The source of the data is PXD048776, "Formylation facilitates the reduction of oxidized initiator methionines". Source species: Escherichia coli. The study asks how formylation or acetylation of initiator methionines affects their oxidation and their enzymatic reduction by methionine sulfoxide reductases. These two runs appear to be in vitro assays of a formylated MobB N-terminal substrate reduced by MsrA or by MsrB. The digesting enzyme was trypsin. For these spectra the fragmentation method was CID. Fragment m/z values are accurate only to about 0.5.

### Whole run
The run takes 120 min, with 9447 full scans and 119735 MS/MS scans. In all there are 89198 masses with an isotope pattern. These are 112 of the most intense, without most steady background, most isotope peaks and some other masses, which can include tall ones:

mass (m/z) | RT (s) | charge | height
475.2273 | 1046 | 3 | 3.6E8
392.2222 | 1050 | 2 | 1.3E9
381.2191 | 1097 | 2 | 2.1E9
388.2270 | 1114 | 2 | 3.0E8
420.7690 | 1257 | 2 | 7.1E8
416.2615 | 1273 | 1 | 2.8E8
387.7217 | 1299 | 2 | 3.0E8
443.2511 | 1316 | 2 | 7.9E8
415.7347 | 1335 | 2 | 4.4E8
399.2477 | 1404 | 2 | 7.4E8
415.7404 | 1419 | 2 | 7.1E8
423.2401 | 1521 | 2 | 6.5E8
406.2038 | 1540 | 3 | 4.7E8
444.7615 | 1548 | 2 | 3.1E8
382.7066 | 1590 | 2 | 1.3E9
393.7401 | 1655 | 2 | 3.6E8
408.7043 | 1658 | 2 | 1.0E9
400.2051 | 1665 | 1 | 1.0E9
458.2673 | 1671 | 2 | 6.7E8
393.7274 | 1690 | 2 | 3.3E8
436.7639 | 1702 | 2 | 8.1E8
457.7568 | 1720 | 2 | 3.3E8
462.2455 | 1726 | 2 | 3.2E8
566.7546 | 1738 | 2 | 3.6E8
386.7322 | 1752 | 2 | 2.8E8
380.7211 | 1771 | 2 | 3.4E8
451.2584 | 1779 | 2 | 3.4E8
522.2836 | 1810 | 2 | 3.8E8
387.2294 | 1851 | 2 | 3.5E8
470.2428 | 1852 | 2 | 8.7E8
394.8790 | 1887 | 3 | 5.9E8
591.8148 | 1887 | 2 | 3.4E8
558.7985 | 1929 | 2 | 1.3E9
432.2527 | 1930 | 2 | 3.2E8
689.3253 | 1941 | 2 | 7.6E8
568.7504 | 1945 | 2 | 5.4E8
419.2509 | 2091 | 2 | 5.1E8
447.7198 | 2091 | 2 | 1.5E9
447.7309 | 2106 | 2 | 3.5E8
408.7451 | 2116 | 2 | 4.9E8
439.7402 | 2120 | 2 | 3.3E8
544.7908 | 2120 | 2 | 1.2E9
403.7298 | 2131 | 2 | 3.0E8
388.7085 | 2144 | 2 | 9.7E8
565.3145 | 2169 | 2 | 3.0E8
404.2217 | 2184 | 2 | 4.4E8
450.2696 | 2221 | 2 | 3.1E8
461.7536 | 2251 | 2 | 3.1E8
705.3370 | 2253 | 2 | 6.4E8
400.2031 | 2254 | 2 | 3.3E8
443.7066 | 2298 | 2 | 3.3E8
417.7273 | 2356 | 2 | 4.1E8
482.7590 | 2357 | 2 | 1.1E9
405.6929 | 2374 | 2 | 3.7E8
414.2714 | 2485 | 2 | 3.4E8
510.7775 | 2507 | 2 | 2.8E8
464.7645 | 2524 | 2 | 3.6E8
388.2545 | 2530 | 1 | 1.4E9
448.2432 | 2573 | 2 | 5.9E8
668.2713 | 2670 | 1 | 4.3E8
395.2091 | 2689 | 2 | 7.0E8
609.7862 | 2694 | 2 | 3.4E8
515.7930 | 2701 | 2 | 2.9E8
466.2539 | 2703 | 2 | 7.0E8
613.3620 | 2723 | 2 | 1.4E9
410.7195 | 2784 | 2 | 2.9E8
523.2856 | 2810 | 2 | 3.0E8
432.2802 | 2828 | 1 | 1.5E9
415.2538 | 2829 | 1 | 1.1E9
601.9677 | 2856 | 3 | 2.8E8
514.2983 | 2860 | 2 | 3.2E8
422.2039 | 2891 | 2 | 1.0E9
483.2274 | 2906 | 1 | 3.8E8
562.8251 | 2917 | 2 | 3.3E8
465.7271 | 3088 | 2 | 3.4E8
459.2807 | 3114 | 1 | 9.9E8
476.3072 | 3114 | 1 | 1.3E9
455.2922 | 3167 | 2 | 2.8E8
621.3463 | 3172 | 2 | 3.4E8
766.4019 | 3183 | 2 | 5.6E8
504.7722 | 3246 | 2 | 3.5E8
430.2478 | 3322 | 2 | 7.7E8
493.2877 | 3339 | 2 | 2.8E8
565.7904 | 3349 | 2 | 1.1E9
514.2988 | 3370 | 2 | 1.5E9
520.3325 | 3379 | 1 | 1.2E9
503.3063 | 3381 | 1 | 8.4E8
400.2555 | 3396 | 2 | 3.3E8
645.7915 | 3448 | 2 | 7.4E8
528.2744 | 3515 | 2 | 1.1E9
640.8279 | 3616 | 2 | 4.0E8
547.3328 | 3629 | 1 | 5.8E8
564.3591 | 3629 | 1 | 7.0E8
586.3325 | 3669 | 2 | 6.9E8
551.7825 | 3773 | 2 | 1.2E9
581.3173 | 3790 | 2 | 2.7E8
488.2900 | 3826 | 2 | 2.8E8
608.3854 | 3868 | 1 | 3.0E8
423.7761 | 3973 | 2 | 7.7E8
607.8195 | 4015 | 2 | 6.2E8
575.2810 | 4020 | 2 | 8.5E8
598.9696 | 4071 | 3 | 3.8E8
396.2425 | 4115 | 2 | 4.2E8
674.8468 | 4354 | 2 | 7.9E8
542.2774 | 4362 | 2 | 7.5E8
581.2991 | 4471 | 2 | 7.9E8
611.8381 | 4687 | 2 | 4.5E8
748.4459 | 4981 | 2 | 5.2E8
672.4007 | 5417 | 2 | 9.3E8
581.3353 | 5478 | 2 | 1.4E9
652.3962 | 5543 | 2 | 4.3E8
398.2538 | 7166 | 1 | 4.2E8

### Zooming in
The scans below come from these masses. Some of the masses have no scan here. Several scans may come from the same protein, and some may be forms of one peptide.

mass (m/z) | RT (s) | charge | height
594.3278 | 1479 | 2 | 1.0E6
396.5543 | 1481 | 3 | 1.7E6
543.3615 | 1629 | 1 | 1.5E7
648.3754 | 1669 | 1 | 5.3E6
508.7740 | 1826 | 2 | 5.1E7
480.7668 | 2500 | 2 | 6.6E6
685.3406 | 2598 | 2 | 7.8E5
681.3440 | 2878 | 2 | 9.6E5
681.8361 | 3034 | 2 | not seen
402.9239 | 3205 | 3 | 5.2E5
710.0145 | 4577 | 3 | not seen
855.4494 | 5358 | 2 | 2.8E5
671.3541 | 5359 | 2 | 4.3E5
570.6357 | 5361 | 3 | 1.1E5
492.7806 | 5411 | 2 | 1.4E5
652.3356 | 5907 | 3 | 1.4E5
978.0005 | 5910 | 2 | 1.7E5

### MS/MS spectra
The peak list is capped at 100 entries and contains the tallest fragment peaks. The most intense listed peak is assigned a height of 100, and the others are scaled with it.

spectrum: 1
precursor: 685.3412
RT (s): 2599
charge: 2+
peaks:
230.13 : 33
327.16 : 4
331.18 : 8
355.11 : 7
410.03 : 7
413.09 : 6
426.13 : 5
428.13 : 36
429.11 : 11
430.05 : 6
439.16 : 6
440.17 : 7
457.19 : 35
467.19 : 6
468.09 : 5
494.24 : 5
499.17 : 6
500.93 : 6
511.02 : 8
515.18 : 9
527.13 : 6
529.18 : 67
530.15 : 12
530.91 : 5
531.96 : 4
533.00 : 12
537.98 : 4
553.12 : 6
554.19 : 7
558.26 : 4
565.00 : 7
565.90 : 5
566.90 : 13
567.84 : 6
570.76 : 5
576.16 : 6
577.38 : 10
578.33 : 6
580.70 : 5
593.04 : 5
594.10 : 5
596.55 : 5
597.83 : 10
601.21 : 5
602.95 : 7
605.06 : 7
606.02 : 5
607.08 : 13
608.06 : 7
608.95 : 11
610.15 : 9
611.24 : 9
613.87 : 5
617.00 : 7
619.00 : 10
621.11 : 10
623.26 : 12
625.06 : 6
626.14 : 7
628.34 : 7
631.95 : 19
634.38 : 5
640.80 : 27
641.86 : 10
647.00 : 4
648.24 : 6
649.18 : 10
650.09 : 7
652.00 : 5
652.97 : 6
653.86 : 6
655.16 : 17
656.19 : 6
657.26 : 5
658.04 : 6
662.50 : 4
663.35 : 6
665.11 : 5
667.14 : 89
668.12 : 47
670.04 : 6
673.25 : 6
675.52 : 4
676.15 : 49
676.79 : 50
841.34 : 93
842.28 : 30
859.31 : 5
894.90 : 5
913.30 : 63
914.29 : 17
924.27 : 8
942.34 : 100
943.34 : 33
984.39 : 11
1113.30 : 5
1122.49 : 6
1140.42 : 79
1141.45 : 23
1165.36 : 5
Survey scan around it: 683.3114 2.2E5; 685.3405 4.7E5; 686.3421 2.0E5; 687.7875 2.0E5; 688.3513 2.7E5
Proposed peptide: KQEAPTWTPTPN - secure
Protein: Probable L,D-transpeptidase ErfK/SrfK (erfK, P39176)
Peak annotations: y2 = 230.13 | y3 = 331.18 | y4 = 428.13 | y4 iso1 = 429.11 | b4-H2O = 439.16 | b4-NH3 = 440.17 | b4 = 457.19 | y5 = 529.18 | y5 iso1 = 530.15 | b5 = 554.19 | b6 = 655.16 | b6 iso1 = 656.19 | precursor-H2O^2 = 676.15 | b7 = 841.34 | b7 iso1 = 842.28 | y8 = 913.30 | y8 iso1 = 914.29 | b8 = 942.34 | b8 iso1 = 943.34 | y9 = 984.39 | b10-H2O = 1122.49 | b10 = 1140.42 | b10 iso1 = 1141.45

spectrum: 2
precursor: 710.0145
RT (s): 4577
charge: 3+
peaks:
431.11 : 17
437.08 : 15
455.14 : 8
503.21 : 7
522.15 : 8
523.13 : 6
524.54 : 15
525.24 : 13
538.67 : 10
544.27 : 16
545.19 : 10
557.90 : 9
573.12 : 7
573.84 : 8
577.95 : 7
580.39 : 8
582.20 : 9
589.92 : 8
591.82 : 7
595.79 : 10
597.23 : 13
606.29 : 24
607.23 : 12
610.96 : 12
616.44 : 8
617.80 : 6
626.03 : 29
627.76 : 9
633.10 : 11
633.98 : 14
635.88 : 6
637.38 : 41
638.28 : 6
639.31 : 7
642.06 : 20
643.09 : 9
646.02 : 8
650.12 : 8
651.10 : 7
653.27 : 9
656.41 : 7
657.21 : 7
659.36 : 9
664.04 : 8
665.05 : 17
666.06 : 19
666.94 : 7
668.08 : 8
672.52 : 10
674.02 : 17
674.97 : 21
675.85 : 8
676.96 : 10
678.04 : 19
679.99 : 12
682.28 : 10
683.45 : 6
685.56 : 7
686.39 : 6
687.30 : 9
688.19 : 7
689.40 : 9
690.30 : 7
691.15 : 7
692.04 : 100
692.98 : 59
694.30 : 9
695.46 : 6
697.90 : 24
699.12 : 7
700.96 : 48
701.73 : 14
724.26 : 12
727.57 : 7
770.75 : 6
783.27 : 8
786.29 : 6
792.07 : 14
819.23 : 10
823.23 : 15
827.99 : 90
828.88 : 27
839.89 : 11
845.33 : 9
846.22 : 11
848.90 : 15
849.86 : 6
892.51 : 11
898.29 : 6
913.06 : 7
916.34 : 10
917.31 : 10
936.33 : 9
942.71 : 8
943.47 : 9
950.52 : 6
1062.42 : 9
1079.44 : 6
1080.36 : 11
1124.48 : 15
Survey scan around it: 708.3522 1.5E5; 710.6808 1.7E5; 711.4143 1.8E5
Proposed peptide: EITEPQFAYGM[Oxidation]EGLLQQR with an M+2 precursor - uncertain
Protein: Glycogen synthase (glgA, P0A6V0), if the peptide is right
Peak annotations: y3 = 431.11 | b4-H2O = 455.14 | y4 = 544.27 | y5-H2O = 639.31 | b14^2 = 792.07 | b7 = 845.33 | b8-H2O = 898.29 | b8 = 916.34 | b9 = 1079.44

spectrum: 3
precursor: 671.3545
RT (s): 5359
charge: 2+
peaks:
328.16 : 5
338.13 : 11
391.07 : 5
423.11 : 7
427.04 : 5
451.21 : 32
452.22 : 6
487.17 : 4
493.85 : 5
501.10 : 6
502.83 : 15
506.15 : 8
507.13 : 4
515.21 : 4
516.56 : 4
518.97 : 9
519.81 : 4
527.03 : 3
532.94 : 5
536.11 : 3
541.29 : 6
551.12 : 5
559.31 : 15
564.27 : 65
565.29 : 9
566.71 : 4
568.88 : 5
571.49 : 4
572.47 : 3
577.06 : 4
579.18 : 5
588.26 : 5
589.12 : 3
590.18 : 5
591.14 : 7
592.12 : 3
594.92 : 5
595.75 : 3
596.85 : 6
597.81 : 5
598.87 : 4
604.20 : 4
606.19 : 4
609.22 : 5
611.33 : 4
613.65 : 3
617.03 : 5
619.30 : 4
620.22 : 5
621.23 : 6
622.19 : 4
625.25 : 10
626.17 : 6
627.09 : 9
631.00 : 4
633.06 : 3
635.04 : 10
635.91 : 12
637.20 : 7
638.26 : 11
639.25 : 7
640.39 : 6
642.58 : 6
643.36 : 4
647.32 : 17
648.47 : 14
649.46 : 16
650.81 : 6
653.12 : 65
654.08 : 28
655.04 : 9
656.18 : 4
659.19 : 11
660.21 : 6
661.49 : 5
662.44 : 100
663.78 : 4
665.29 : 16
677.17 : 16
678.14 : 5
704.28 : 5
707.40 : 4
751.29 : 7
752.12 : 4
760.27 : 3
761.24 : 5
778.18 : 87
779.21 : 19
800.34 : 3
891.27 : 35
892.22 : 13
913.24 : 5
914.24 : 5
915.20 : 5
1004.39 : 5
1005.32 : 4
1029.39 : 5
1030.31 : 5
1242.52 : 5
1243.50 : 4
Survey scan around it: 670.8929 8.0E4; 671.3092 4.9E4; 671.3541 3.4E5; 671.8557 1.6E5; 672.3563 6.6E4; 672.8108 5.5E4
Proposed peptide: [Gln->pyro-Glu]-QIILLTGNDSER - secure
Protein: Stationary phase-inducible protein CsiE (csiE, P54901)
Peak annotations: b3 = 338.13 | y3 = 391.07 | b4 = 451.21 | b4 iso1 = 452.22 | y9^2 = 502.83 | y4 = 506.15 | y10^2 = 559.31 | b5 = 564.27 | b5 iso1 = 565.29 | y5 = 620.22 | b6-H2O = 647.32 | y6-H2O = 659.19 | precursor-H2O^2 = 662.44 | b6 = 665.29 | y6 = 677.17 | y6 iso1 = 678.14 | b7-H2O = 704.28 | y7-H2O = 760.27 | y7-NH3 = 761.24 | y7 = 778.18 | y7 iso1 = 779.21 | y8 = 891.27 | y8 iso1 = 892.22 | y9 = 1004.39 | y9 iso1 = 1005.32

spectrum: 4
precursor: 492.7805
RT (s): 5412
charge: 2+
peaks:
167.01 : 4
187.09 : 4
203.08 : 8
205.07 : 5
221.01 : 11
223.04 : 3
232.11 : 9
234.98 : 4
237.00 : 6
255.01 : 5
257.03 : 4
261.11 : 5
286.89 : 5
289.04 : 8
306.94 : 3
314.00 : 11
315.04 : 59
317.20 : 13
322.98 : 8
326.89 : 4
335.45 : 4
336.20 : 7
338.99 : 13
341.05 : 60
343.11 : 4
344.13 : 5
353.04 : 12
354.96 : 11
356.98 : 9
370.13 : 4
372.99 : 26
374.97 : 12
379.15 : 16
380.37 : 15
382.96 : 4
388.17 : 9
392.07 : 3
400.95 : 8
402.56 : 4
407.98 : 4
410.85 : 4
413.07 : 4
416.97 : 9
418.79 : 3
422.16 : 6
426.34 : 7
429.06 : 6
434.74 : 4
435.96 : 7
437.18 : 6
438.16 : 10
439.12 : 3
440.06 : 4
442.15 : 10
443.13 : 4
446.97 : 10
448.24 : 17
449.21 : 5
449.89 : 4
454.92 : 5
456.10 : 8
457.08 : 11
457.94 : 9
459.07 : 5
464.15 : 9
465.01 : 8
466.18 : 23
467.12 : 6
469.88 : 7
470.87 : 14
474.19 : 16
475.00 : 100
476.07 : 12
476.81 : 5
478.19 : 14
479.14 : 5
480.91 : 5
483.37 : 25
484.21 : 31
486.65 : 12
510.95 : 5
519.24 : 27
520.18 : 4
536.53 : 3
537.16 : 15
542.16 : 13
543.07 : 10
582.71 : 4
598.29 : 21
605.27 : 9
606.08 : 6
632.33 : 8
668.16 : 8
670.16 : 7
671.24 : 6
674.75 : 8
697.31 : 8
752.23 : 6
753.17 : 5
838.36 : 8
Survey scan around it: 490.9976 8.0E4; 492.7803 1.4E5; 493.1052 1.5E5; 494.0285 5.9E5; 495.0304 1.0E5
Proposed peptide: [Gln->pyro-Glu]-QLQIAMGLK - secure
Protein: Glycogen synthase (glgA, P0A6V0)
Peak annotations: y3 = 317.20 | b3 = 353.04 | a4 = 438.16 | y4 = 448.24 | b4 = 466.18 | b4 iso1 = 467.12 | y5 = 519.24 | b5 = 537.16 | y6 = 632.33 | b8 = 838.36

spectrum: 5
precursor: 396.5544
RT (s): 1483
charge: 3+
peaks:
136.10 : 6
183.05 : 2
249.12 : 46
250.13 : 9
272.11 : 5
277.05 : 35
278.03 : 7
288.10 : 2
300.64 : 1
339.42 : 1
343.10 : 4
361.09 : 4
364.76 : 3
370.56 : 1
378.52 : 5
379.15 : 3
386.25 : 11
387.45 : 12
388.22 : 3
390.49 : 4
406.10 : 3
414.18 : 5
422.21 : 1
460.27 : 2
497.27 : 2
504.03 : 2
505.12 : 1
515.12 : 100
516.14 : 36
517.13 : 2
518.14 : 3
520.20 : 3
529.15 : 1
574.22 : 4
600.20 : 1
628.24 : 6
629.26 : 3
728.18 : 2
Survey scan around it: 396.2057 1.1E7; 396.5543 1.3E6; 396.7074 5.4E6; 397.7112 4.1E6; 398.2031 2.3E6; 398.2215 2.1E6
Proposed peptide: RGVTDAQVVSR - secure
Protein: Glycogen synthase (glgA, P0A6V0)
Peak annotations: y3 = 361.09 | b7^2 = 364.76 | a4 = 386.25 | y7^2 = 387.45 | b7 = 728.18

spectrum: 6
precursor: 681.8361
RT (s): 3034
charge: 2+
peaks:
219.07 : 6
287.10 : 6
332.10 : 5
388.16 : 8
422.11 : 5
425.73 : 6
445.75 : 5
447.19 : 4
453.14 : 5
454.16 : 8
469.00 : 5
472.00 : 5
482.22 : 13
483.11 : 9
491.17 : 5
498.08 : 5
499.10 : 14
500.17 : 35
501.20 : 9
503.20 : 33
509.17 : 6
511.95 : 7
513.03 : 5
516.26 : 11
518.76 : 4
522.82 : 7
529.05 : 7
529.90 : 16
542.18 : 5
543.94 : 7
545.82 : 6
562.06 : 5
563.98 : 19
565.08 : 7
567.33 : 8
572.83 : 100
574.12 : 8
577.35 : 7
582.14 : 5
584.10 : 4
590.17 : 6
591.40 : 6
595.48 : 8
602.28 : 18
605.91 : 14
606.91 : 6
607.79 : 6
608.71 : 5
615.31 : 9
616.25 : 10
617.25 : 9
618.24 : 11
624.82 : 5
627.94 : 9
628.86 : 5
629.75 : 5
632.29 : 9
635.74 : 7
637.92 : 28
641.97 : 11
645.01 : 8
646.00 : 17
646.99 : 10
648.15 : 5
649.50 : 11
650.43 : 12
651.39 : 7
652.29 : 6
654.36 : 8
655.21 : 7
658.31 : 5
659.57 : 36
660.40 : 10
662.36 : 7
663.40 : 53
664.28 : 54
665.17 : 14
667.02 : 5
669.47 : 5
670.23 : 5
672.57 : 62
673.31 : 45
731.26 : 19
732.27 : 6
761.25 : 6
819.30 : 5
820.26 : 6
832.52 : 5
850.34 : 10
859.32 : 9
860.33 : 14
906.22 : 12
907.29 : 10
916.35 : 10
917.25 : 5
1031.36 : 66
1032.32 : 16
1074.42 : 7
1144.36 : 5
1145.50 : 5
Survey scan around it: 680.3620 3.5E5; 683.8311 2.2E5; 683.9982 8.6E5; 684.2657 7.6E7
Proposed peptide: AFIN[Deamidated]GQEVDVNR - secure
Protein: Probable L,D-transpeptidase ErfK/SrfK (erfK, P39176)
Peak annotations: b2 = 219.07 | b3 = 332.10 | y3 = 388.16 | b4 = 447.19 | y4 = 503.20 | y9^2 = 516.26 | y10^2 = 572.83 | y5 = 602.28 | b6 = 632.29 | precursor-H2O^2 = 672.57 | y6 = 731.26 | y6 iso1 = 732.27 | b7 = 761.25 | y7 = 859.32 | b8 = 860.33 | y8 = 916.35 | y8 iso1 = 917.25 | y9 = 1031.36 | y9 iso1 = 1032.32 | b10 = 1074.42

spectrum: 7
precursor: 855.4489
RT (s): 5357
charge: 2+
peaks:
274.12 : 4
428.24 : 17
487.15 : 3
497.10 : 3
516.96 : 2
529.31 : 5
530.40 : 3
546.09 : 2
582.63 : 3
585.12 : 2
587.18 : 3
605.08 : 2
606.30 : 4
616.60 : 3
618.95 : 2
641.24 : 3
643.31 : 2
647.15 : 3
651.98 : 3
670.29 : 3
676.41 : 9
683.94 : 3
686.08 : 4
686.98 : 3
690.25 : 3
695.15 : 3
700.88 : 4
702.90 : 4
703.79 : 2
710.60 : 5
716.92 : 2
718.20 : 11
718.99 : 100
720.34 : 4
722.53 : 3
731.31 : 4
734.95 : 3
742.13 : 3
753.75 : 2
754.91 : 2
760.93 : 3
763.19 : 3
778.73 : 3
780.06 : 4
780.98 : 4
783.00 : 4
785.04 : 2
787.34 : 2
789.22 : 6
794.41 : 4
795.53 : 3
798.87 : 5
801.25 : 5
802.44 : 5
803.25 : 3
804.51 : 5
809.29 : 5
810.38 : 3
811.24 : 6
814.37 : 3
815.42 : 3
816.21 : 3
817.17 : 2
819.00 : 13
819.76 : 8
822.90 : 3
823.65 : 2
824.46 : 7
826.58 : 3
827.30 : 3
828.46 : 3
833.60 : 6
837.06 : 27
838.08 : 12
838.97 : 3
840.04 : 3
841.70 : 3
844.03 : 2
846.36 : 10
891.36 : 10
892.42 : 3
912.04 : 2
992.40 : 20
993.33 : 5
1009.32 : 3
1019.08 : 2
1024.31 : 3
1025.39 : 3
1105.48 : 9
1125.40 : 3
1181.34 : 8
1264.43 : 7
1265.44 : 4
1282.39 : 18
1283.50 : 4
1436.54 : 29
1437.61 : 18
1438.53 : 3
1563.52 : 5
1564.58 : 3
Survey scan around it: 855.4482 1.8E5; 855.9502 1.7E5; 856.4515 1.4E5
Proposed peptide: LC[Carbamidomethyl]PSFITSQFTPALK - secure
Protein: Stationary phase-inducible protein CsiE (csiE, P54901)
Peak annotations: b2 = 274.12 | y4 = 428.24 | y5 = 529.31 | b5-H2O = 587.18 | b5 = 605.08 | y6 = 676.41 | a6 = 690.25 | b6 = 718.20 | y13^2 = 718.99 | y7-NH3 = 787.34 | b7-H2O = 801.25 | b7 = 819.00 | precursor-H2O^2 = 846.36 | y8 = 891.36 | y8 iso1 = 892.42 | y9 = 992.40 | y9 iso1 = 993.33 | y10 = 1105.48 | b10 = 1181.34 | b11-H2O = 1264.43 | b11 = 1282.39 | b11 iso1 = 1283.50 | y13 = 1436.54 | y13 iso1 = 1437.61 | b14 = 1563.52 | b14 iso1 = 1564.58

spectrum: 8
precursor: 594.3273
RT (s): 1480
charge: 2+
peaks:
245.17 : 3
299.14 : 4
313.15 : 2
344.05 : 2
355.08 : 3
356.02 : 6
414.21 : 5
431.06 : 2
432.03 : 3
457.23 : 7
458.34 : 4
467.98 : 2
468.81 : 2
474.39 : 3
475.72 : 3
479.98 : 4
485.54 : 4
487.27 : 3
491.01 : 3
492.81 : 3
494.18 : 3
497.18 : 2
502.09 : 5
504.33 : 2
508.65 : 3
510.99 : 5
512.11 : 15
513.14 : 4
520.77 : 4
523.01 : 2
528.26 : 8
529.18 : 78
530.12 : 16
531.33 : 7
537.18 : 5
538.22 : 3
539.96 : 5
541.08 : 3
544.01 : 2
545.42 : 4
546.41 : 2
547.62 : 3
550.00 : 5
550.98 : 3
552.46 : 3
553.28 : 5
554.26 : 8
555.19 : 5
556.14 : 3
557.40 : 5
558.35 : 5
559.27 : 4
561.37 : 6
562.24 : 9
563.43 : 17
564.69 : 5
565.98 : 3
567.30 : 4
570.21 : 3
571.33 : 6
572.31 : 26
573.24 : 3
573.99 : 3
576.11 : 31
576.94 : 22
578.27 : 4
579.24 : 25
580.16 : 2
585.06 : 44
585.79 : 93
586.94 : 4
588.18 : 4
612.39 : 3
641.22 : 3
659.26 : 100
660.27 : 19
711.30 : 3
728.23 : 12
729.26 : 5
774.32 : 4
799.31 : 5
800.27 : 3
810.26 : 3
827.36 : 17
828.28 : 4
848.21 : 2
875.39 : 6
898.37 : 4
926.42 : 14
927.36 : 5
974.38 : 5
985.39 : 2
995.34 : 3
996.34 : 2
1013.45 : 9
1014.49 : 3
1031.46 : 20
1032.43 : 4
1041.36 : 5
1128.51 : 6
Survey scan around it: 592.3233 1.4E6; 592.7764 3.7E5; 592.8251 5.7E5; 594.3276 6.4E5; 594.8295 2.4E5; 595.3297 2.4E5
Proposed peptide: RGVTDAQVVSR - secure
Protein: Glycogen synthase (glgA, P0A6V0)
Peak annotations: b3 = 313.15 | b4 = 414.21 | b5-NH3 = 512.11 | b5-NH3 iso1 = 513.14 | b5 = 529.18 | b5 iso1 = 530.12 | a6 = 572.31 | precursor-H2O^2 = 585.79 | y5 = 588.18 | y6 = 659.26 | y6 iso1 = 660.27 | b7-NH3 = 711.30 | b7 = 728.23 | b7 iso1 = 729.26 | y7 = 774.32 | b8 = 827.36 | b8 iso1 = 828.28 | y8 = 875.39 | b9 = 926.42 | b9 iso1 = 927.36 | y9 = 974.38 | b10 = 1013.45 | y10 = 1031.46 | y10 iso1 = 1032.43

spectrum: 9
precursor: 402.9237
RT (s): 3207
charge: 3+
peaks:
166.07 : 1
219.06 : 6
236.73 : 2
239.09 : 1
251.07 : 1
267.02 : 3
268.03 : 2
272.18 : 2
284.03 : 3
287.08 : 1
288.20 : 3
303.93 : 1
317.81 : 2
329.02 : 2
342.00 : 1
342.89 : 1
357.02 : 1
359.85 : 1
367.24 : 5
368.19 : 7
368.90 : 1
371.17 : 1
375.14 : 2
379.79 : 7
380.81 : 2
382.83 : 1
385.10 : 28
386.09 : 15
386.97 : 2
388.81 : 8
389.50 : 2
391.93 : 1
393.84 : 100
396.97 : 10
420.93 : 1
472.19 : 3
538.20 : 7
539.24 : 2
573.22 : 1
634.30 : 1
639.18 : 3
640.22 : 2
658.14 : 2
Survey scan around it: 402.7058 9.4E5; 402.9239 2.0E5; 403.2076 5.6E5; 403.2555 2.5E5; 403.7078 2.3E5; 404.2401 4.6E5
Proposed peptide: KVPLPVTPSLR - secure
Protein: Probable L,D-transpeptidase ErfK/SrfK (erfK, P39176)
Peak annotations: y2 = 288.20 | b7^2 = 368.19 | y3 = 375.14 | y7^2 = 385.10 | precursor-H2O^3 = 396.97 | y4 = 472.19

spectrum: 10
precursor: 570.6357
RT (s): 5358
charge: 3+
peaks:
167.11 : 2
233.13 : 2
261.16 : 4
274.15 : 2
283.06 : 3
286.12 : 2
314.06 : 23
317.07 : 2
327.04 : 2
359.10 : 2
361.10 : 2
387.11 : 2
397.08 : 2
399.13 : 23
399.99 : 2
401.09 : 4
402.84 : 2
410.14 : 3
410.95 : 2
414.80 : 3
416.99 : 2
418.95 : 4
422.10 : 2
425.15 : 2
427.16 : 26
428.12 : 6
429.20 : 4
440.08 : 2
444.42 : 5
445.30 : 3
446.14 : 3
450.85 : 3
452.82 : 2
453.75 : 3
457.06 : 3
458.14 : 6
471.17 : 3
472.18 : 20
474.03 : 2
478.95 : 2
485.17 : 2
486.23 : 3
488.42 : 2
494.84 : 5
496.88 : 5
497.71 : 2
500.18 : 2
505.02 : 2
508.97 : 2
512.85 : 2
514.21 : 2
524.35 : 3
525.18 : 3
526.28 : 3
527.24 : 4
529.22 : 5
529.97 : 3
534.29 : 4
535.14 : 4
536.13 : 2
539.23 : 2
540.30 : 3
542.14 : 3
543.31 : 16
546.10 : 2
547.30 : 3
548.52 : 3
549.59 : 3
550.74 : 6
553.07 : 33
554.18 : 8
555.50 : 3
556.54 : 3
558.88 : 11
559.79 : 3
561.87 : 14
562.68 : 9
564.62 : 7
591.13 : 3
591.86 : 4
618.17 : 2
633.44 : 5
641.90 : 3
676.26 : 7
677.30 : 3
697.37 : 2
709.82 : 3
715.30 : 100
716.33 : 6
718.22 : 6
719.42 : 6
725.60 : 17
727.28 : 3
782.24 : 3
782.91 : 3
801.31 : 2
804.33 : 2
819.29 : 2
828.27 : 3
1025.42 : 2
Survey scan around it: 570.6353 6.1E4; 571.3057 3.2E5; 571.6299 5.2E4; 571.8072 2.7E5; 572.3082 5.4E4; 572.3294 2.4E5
The same neutral mass as scan 7, in a different charge state and at about the same time. Recurring here: scan 7's b6, b7, y5 and y6.
Proposed peptide: LC[Carbamidomethyl]PSFITSQFTPALK - secure
Protein: Stationary phase-inducible protein CsiE (csiE, P54901)
Peak annotations: y3-NH3 = 314.06 | b4-H2O = 440.08 | y8^2 = 446.14 | b4 = 458.14 | y5 = 529.22 | y10^2 = 553.07 | y6 = 676.26 | y6 iso1 = 677.30 | b6 = 718.22 | b13^2 = 725.60 | y7 = 804.33 | b7 = 819.29

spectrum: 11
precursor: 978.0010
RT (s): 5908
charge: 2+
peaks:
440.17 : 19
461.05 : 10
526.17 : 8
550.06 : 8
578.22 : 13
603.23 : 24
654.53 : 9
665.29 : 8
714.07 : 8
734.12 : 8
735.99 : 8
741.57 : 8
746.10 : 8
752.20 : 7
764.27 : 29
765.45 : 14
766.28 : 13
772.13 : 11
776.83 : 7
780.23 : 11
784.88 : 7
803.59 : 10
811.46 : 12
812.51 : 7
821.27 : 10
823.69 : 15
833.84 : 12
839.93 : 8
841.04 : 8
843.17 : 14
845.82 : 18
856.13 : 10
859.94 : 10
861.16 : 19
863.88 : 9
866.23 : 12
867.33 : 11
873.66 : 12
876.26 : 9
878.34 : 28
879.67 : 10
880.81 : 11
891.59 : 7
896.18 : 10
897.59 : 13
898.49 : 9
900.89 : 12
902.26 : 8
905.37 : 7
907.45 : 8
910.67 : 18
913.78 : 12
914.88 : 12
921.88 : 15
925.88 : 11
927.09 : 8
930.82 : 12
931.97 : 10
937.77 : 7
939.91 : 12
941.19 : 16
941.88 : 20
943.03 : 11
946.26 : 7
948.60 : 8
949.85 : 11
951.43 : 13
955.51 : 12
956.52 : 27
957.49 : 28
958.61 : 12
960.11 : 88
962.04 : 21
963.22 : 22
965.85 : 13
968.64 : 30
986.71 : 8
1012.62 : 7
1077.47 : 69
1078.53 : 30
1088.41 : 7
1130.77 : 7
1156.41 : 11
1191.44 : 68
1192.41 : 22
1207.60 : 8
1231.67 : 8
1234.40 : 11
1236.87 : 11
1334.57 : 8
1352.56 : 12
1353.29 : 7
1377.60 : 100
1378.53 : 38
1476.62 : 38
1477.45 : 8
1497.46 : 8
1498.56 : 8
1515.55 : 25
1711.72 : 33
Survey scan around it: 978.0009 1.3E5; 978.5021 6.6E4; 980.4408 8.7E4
Proposed peptide: YDSIVWNPITYYPVPK - secure
Protein: Uncharacterized lipoprotein YdcL (ydcL, P64452)
Peak annotations: y4 = 440.17 | b4-H2O = 461.05 | b5 = 578.22 | y5 = 603.23 | b6 = 764.27 | b6 iso1 = 765.45 | y6 = 766.28 | y7 = 867.33 | b7 = 878.34 | y9 = 1077.47 | y9 iso1 = 1078.53 | b9 = 1088.41 | y10 = 1191.44 | y10 iso1 = 1192.41 | b11-H2O = 1334.57 | b11 = 1352.56 | y11 = 1377.60 | y11 iso1 = 1378.53 | y12 = 1476.62 | y12 iso1 = 1477.45 | b12 = 1515.55 | b14 = 1711.72

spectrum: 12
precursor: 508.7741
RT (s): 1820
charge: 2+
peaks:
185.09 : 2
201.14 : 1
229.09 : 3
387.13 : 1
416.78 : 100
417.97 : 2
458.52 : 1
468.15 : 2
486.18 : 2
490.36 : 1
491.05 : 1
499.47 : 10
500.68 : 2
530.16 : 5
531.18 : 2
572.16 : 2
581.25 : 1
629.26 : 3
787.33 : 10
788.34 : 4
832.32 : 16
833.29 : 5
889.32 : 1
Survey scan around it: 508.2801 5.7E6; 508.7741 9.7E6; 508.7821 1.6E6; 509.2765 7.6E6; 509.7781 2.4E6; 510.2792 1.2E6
Proposed peptide: VEGTVLN[Deamidated]QR - outside chance; else VEGTVLNQ[Deamidated]R - outside chance; else VEGTVLNQR with an M+1 precursor - outside chance
Protein: Stationary phase-inducible protein CsiE (csiE, P54901), if the peptide is right
Peak annotations (top candidate): b2 = 229.09 | b4 = 387.13 | b5-H2O = 468.15 | b5 = 486.18 | precursor-H2O^2 = 499.47 | b6-H2O = 581.25

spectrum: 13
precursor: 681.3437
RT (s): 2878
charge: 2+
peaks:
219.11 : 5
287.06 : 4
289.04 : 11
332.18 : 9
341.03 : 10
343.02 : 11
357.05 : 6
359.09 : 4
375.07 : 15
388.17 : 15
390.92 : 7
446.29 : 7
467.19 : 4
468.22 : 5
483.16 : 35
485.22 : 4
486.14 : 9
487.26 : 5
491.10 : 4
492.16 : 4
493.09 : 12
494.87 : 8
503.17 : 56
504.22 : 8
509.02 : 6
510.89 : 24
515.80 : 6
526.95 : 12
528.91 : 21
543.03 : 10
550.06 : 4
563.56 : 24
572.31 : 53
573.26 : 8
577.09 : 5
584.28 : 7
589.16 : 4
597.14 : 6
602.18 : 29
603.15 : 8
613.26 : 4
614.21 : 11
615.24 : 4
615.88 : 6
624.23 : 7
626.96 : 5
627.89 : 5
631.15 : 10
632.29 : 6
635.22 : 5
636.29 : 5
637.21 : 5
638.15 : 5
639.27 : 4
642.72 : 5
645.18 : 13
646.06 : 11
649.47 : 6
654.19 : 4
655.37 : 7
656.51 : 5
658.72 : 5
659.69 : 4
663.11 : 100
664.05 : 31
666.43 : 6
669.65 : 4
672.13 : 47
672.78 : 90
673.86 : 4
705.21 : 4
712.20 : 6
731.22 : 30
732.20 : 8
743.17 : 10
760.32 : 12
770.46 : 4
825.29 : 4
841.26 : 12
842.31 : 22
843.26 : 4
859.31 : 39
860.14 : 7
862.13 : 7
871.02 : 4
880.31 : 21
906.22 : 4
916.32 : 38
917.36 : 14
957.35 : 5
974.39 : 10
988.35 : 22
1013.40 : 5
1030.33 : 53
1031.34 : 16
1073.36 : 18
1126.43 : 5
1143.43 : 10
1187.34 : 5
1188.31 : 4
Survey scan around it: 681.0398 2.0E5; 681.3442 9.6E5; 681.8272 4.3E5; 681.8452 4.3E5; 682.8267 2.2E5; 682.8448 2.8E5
Relative to scan 6, this peptide measures about 0.98 Da lighter. The peaks in common include that scan's b2, b3, y3, y5, y6, y7 and y8.
Proposed peptide: AFINGQEVDVNR - secure
Protein: Probable L,D-transpeptidase ErfK/SrfK (erfK, P39176)
Peak annotations: b2 = 219.11 | y2 = 289.04 | b3 = 332.18 | y3 = 388.17 | b5-NH3 or y4-NH3 = 486.14 | y4 or b5 = 503.17 | y10^2 = 572.31 | y5-H2O = 584.28 | y5 = 602.18 | y5 iso1 = 603.15 | b6-H2O = 613.26 | b6-NH3 = 614.21 | b6-NH3 iso1 = 615.24 | b6 = 631.15 | precursor-H2O^2 = 672.13 | y6 = 731.22 | y6 iso1 = 732.20 | b7-NH3 = 743.17 | b7 = 760.32 | b8-H2O or y7-H2O = 841.26 | b8-NH3 or y7-NH3 = 842.31 | y7 = 859.31 | y7 iso1 = 860.14 | y8 = 916.32 | y8 iso1 = 917.36 | b9-NH3 = 957.35 | b9 = 974.39 | y9-NH3 = 1013.40 | y9 = 1030.33 | y9 iso1 = 1031.34 | b10 = 1073.36 | y10-NH3 = 1126.43 | y10 = 1143.43

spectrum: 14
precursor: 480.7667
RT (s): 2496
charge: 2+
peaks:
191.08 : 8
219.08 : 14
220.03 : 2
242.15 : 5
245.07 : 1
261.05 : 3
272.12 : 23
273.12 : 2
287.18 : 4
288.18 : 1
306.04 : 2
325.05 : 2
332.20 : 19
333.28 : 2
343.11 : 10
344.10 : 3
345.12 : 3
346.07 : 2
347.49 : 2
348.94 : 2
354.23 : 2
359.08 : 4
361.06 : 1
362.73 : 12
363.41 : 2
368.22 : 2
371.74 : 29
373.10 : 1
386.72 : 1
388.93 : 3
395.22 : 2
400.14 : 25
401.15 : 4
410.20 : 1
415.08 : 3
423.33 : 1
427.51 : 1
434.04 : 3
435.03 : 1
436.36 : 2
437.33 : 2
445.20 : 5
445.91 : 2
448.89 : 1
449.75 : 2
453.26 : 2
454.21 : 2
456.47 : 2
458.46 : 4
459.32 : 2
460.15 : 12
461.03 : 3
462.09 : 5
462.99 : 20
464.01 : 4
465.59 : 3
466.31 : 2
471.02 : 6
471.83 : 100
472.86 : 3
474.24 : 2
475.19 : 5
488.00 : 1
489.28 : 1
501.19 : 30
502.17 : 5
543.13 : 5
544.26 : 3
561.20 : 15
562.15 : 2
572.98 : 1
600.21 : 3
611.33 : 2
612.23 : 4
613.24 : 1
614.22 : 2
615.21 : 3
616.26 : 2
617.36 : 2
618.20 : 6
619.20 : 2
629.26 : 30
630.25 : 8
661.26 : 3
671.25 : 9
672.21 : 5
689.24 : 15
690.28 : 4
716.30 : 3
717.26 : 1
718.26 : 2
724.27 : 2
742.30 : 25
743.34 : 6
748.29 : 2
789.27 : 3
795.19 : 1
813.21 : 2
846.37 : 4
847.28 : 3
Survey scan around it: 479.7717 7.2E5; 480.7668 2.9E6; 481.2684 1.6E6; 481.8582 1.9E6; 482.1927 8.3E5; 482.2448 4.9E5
Proposed peptide: AFLQTGAPR - secure
Protein: Stationary phase-inducible protein CsiE (csiE, P54901)
Peak annotations: a2 = 191.08 | b2 = 219.08 | y2 = 272.12 | b3 = 332.20 | y3 = 343.11 | y7-H2O^2 = 362.73 | y7^2 = 371.74 | y4 = 400.14 | y4 iso1 = 401.15 | b4 = 460.15 | b4 iso1 = 461.03 | precursor-H2O^2 = 471.83 | y5 = 501.19 | y5 iso1 = 502.17 | b5-H2O = 543.13 | b5 = 561.20 | b5 iso1 = 562.15 | b6-H2O = 600.21 | y6-H2O = 611.33 | y6-NH3 = 612.23 | y6-NH3 iso1 = 613.24 | b6 = 618.20 | b6 iso1 = 619.20 | y6 = 629.26 | y6 iso1 = 630.25 | b7-H2O = 671.25 | b7 = 689.24 | b7 iso1 = 690.28 | y7 = 742.30 | y7 iso1 = 743.34

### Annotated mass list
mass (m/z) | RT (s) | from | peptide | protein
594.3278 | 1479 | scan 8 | RGVTDAQVVSR | glgA
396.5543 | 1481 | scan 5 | RGVTDAQVVSR | glgA
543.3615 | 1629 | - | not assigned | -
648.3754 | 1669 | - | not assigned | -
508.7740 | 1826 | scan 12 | VEGTVLN[Deamidated]QR (only a guess) | csiE, if the peptide is right
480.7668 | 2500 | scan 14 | AFLQTGAPR | csiE
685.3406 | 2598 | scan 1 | KQEAPTWTPTPN | erfK
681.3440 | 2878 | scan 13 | AFINGQEVDVNR | erfK
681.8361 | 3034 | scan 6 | AFIN[Deamidated]GQEVDVNR | erfK
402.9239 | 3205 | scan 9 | KVPLPVTPSLR | erfK
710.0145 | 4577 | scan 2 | EITEPQFAYGM[Oxidation]EGLLQQR with an M+2 precursor (uncertain) | glgA, if the peptide is right
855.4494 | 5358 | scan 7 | LC[Carbamidomethyl]PSFITSQFTPALK | csiE
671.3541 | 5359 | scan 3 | [Gln->pyro-Glu]-QIILLTGNDSER | csiE
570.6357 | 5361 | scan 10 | LC[Carbamidomethyl]PSFITSQFTPALK | csiE
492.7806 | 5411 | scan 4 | [Gln->pyro-Glu]-QLQIAMGLK | glgA
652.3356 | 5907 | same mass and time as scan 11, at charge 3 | YDSIVWNPITYYPVPK | ydcL
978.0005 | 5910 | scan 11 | YDSIVWNPITYYPVPK | ydcL

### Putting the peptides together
- Scans 1, 6, 9 and 13: 3 peptides of Probable L,D-transpeptidase ErfK/SrfK (erfK, P39176). These scans cover residues 142-153 and 265-287 of its 310 residues.
- Scans 3, 7, 10 and 14: 3 peptides of Stationary phase-inducible protein CsiE (csiE, P54901). These scans cover residues 97-111, 340-351 and 376-384 of its 426 residues. Scan 12 may belong here too.
- Scans 4, 5 and 8: 2 peptides of Glycogen synthase (glgA, P0A6V0). These scans cover residues 49-59 and 279-287 of its 477 residues. Scan 2 may belong here too.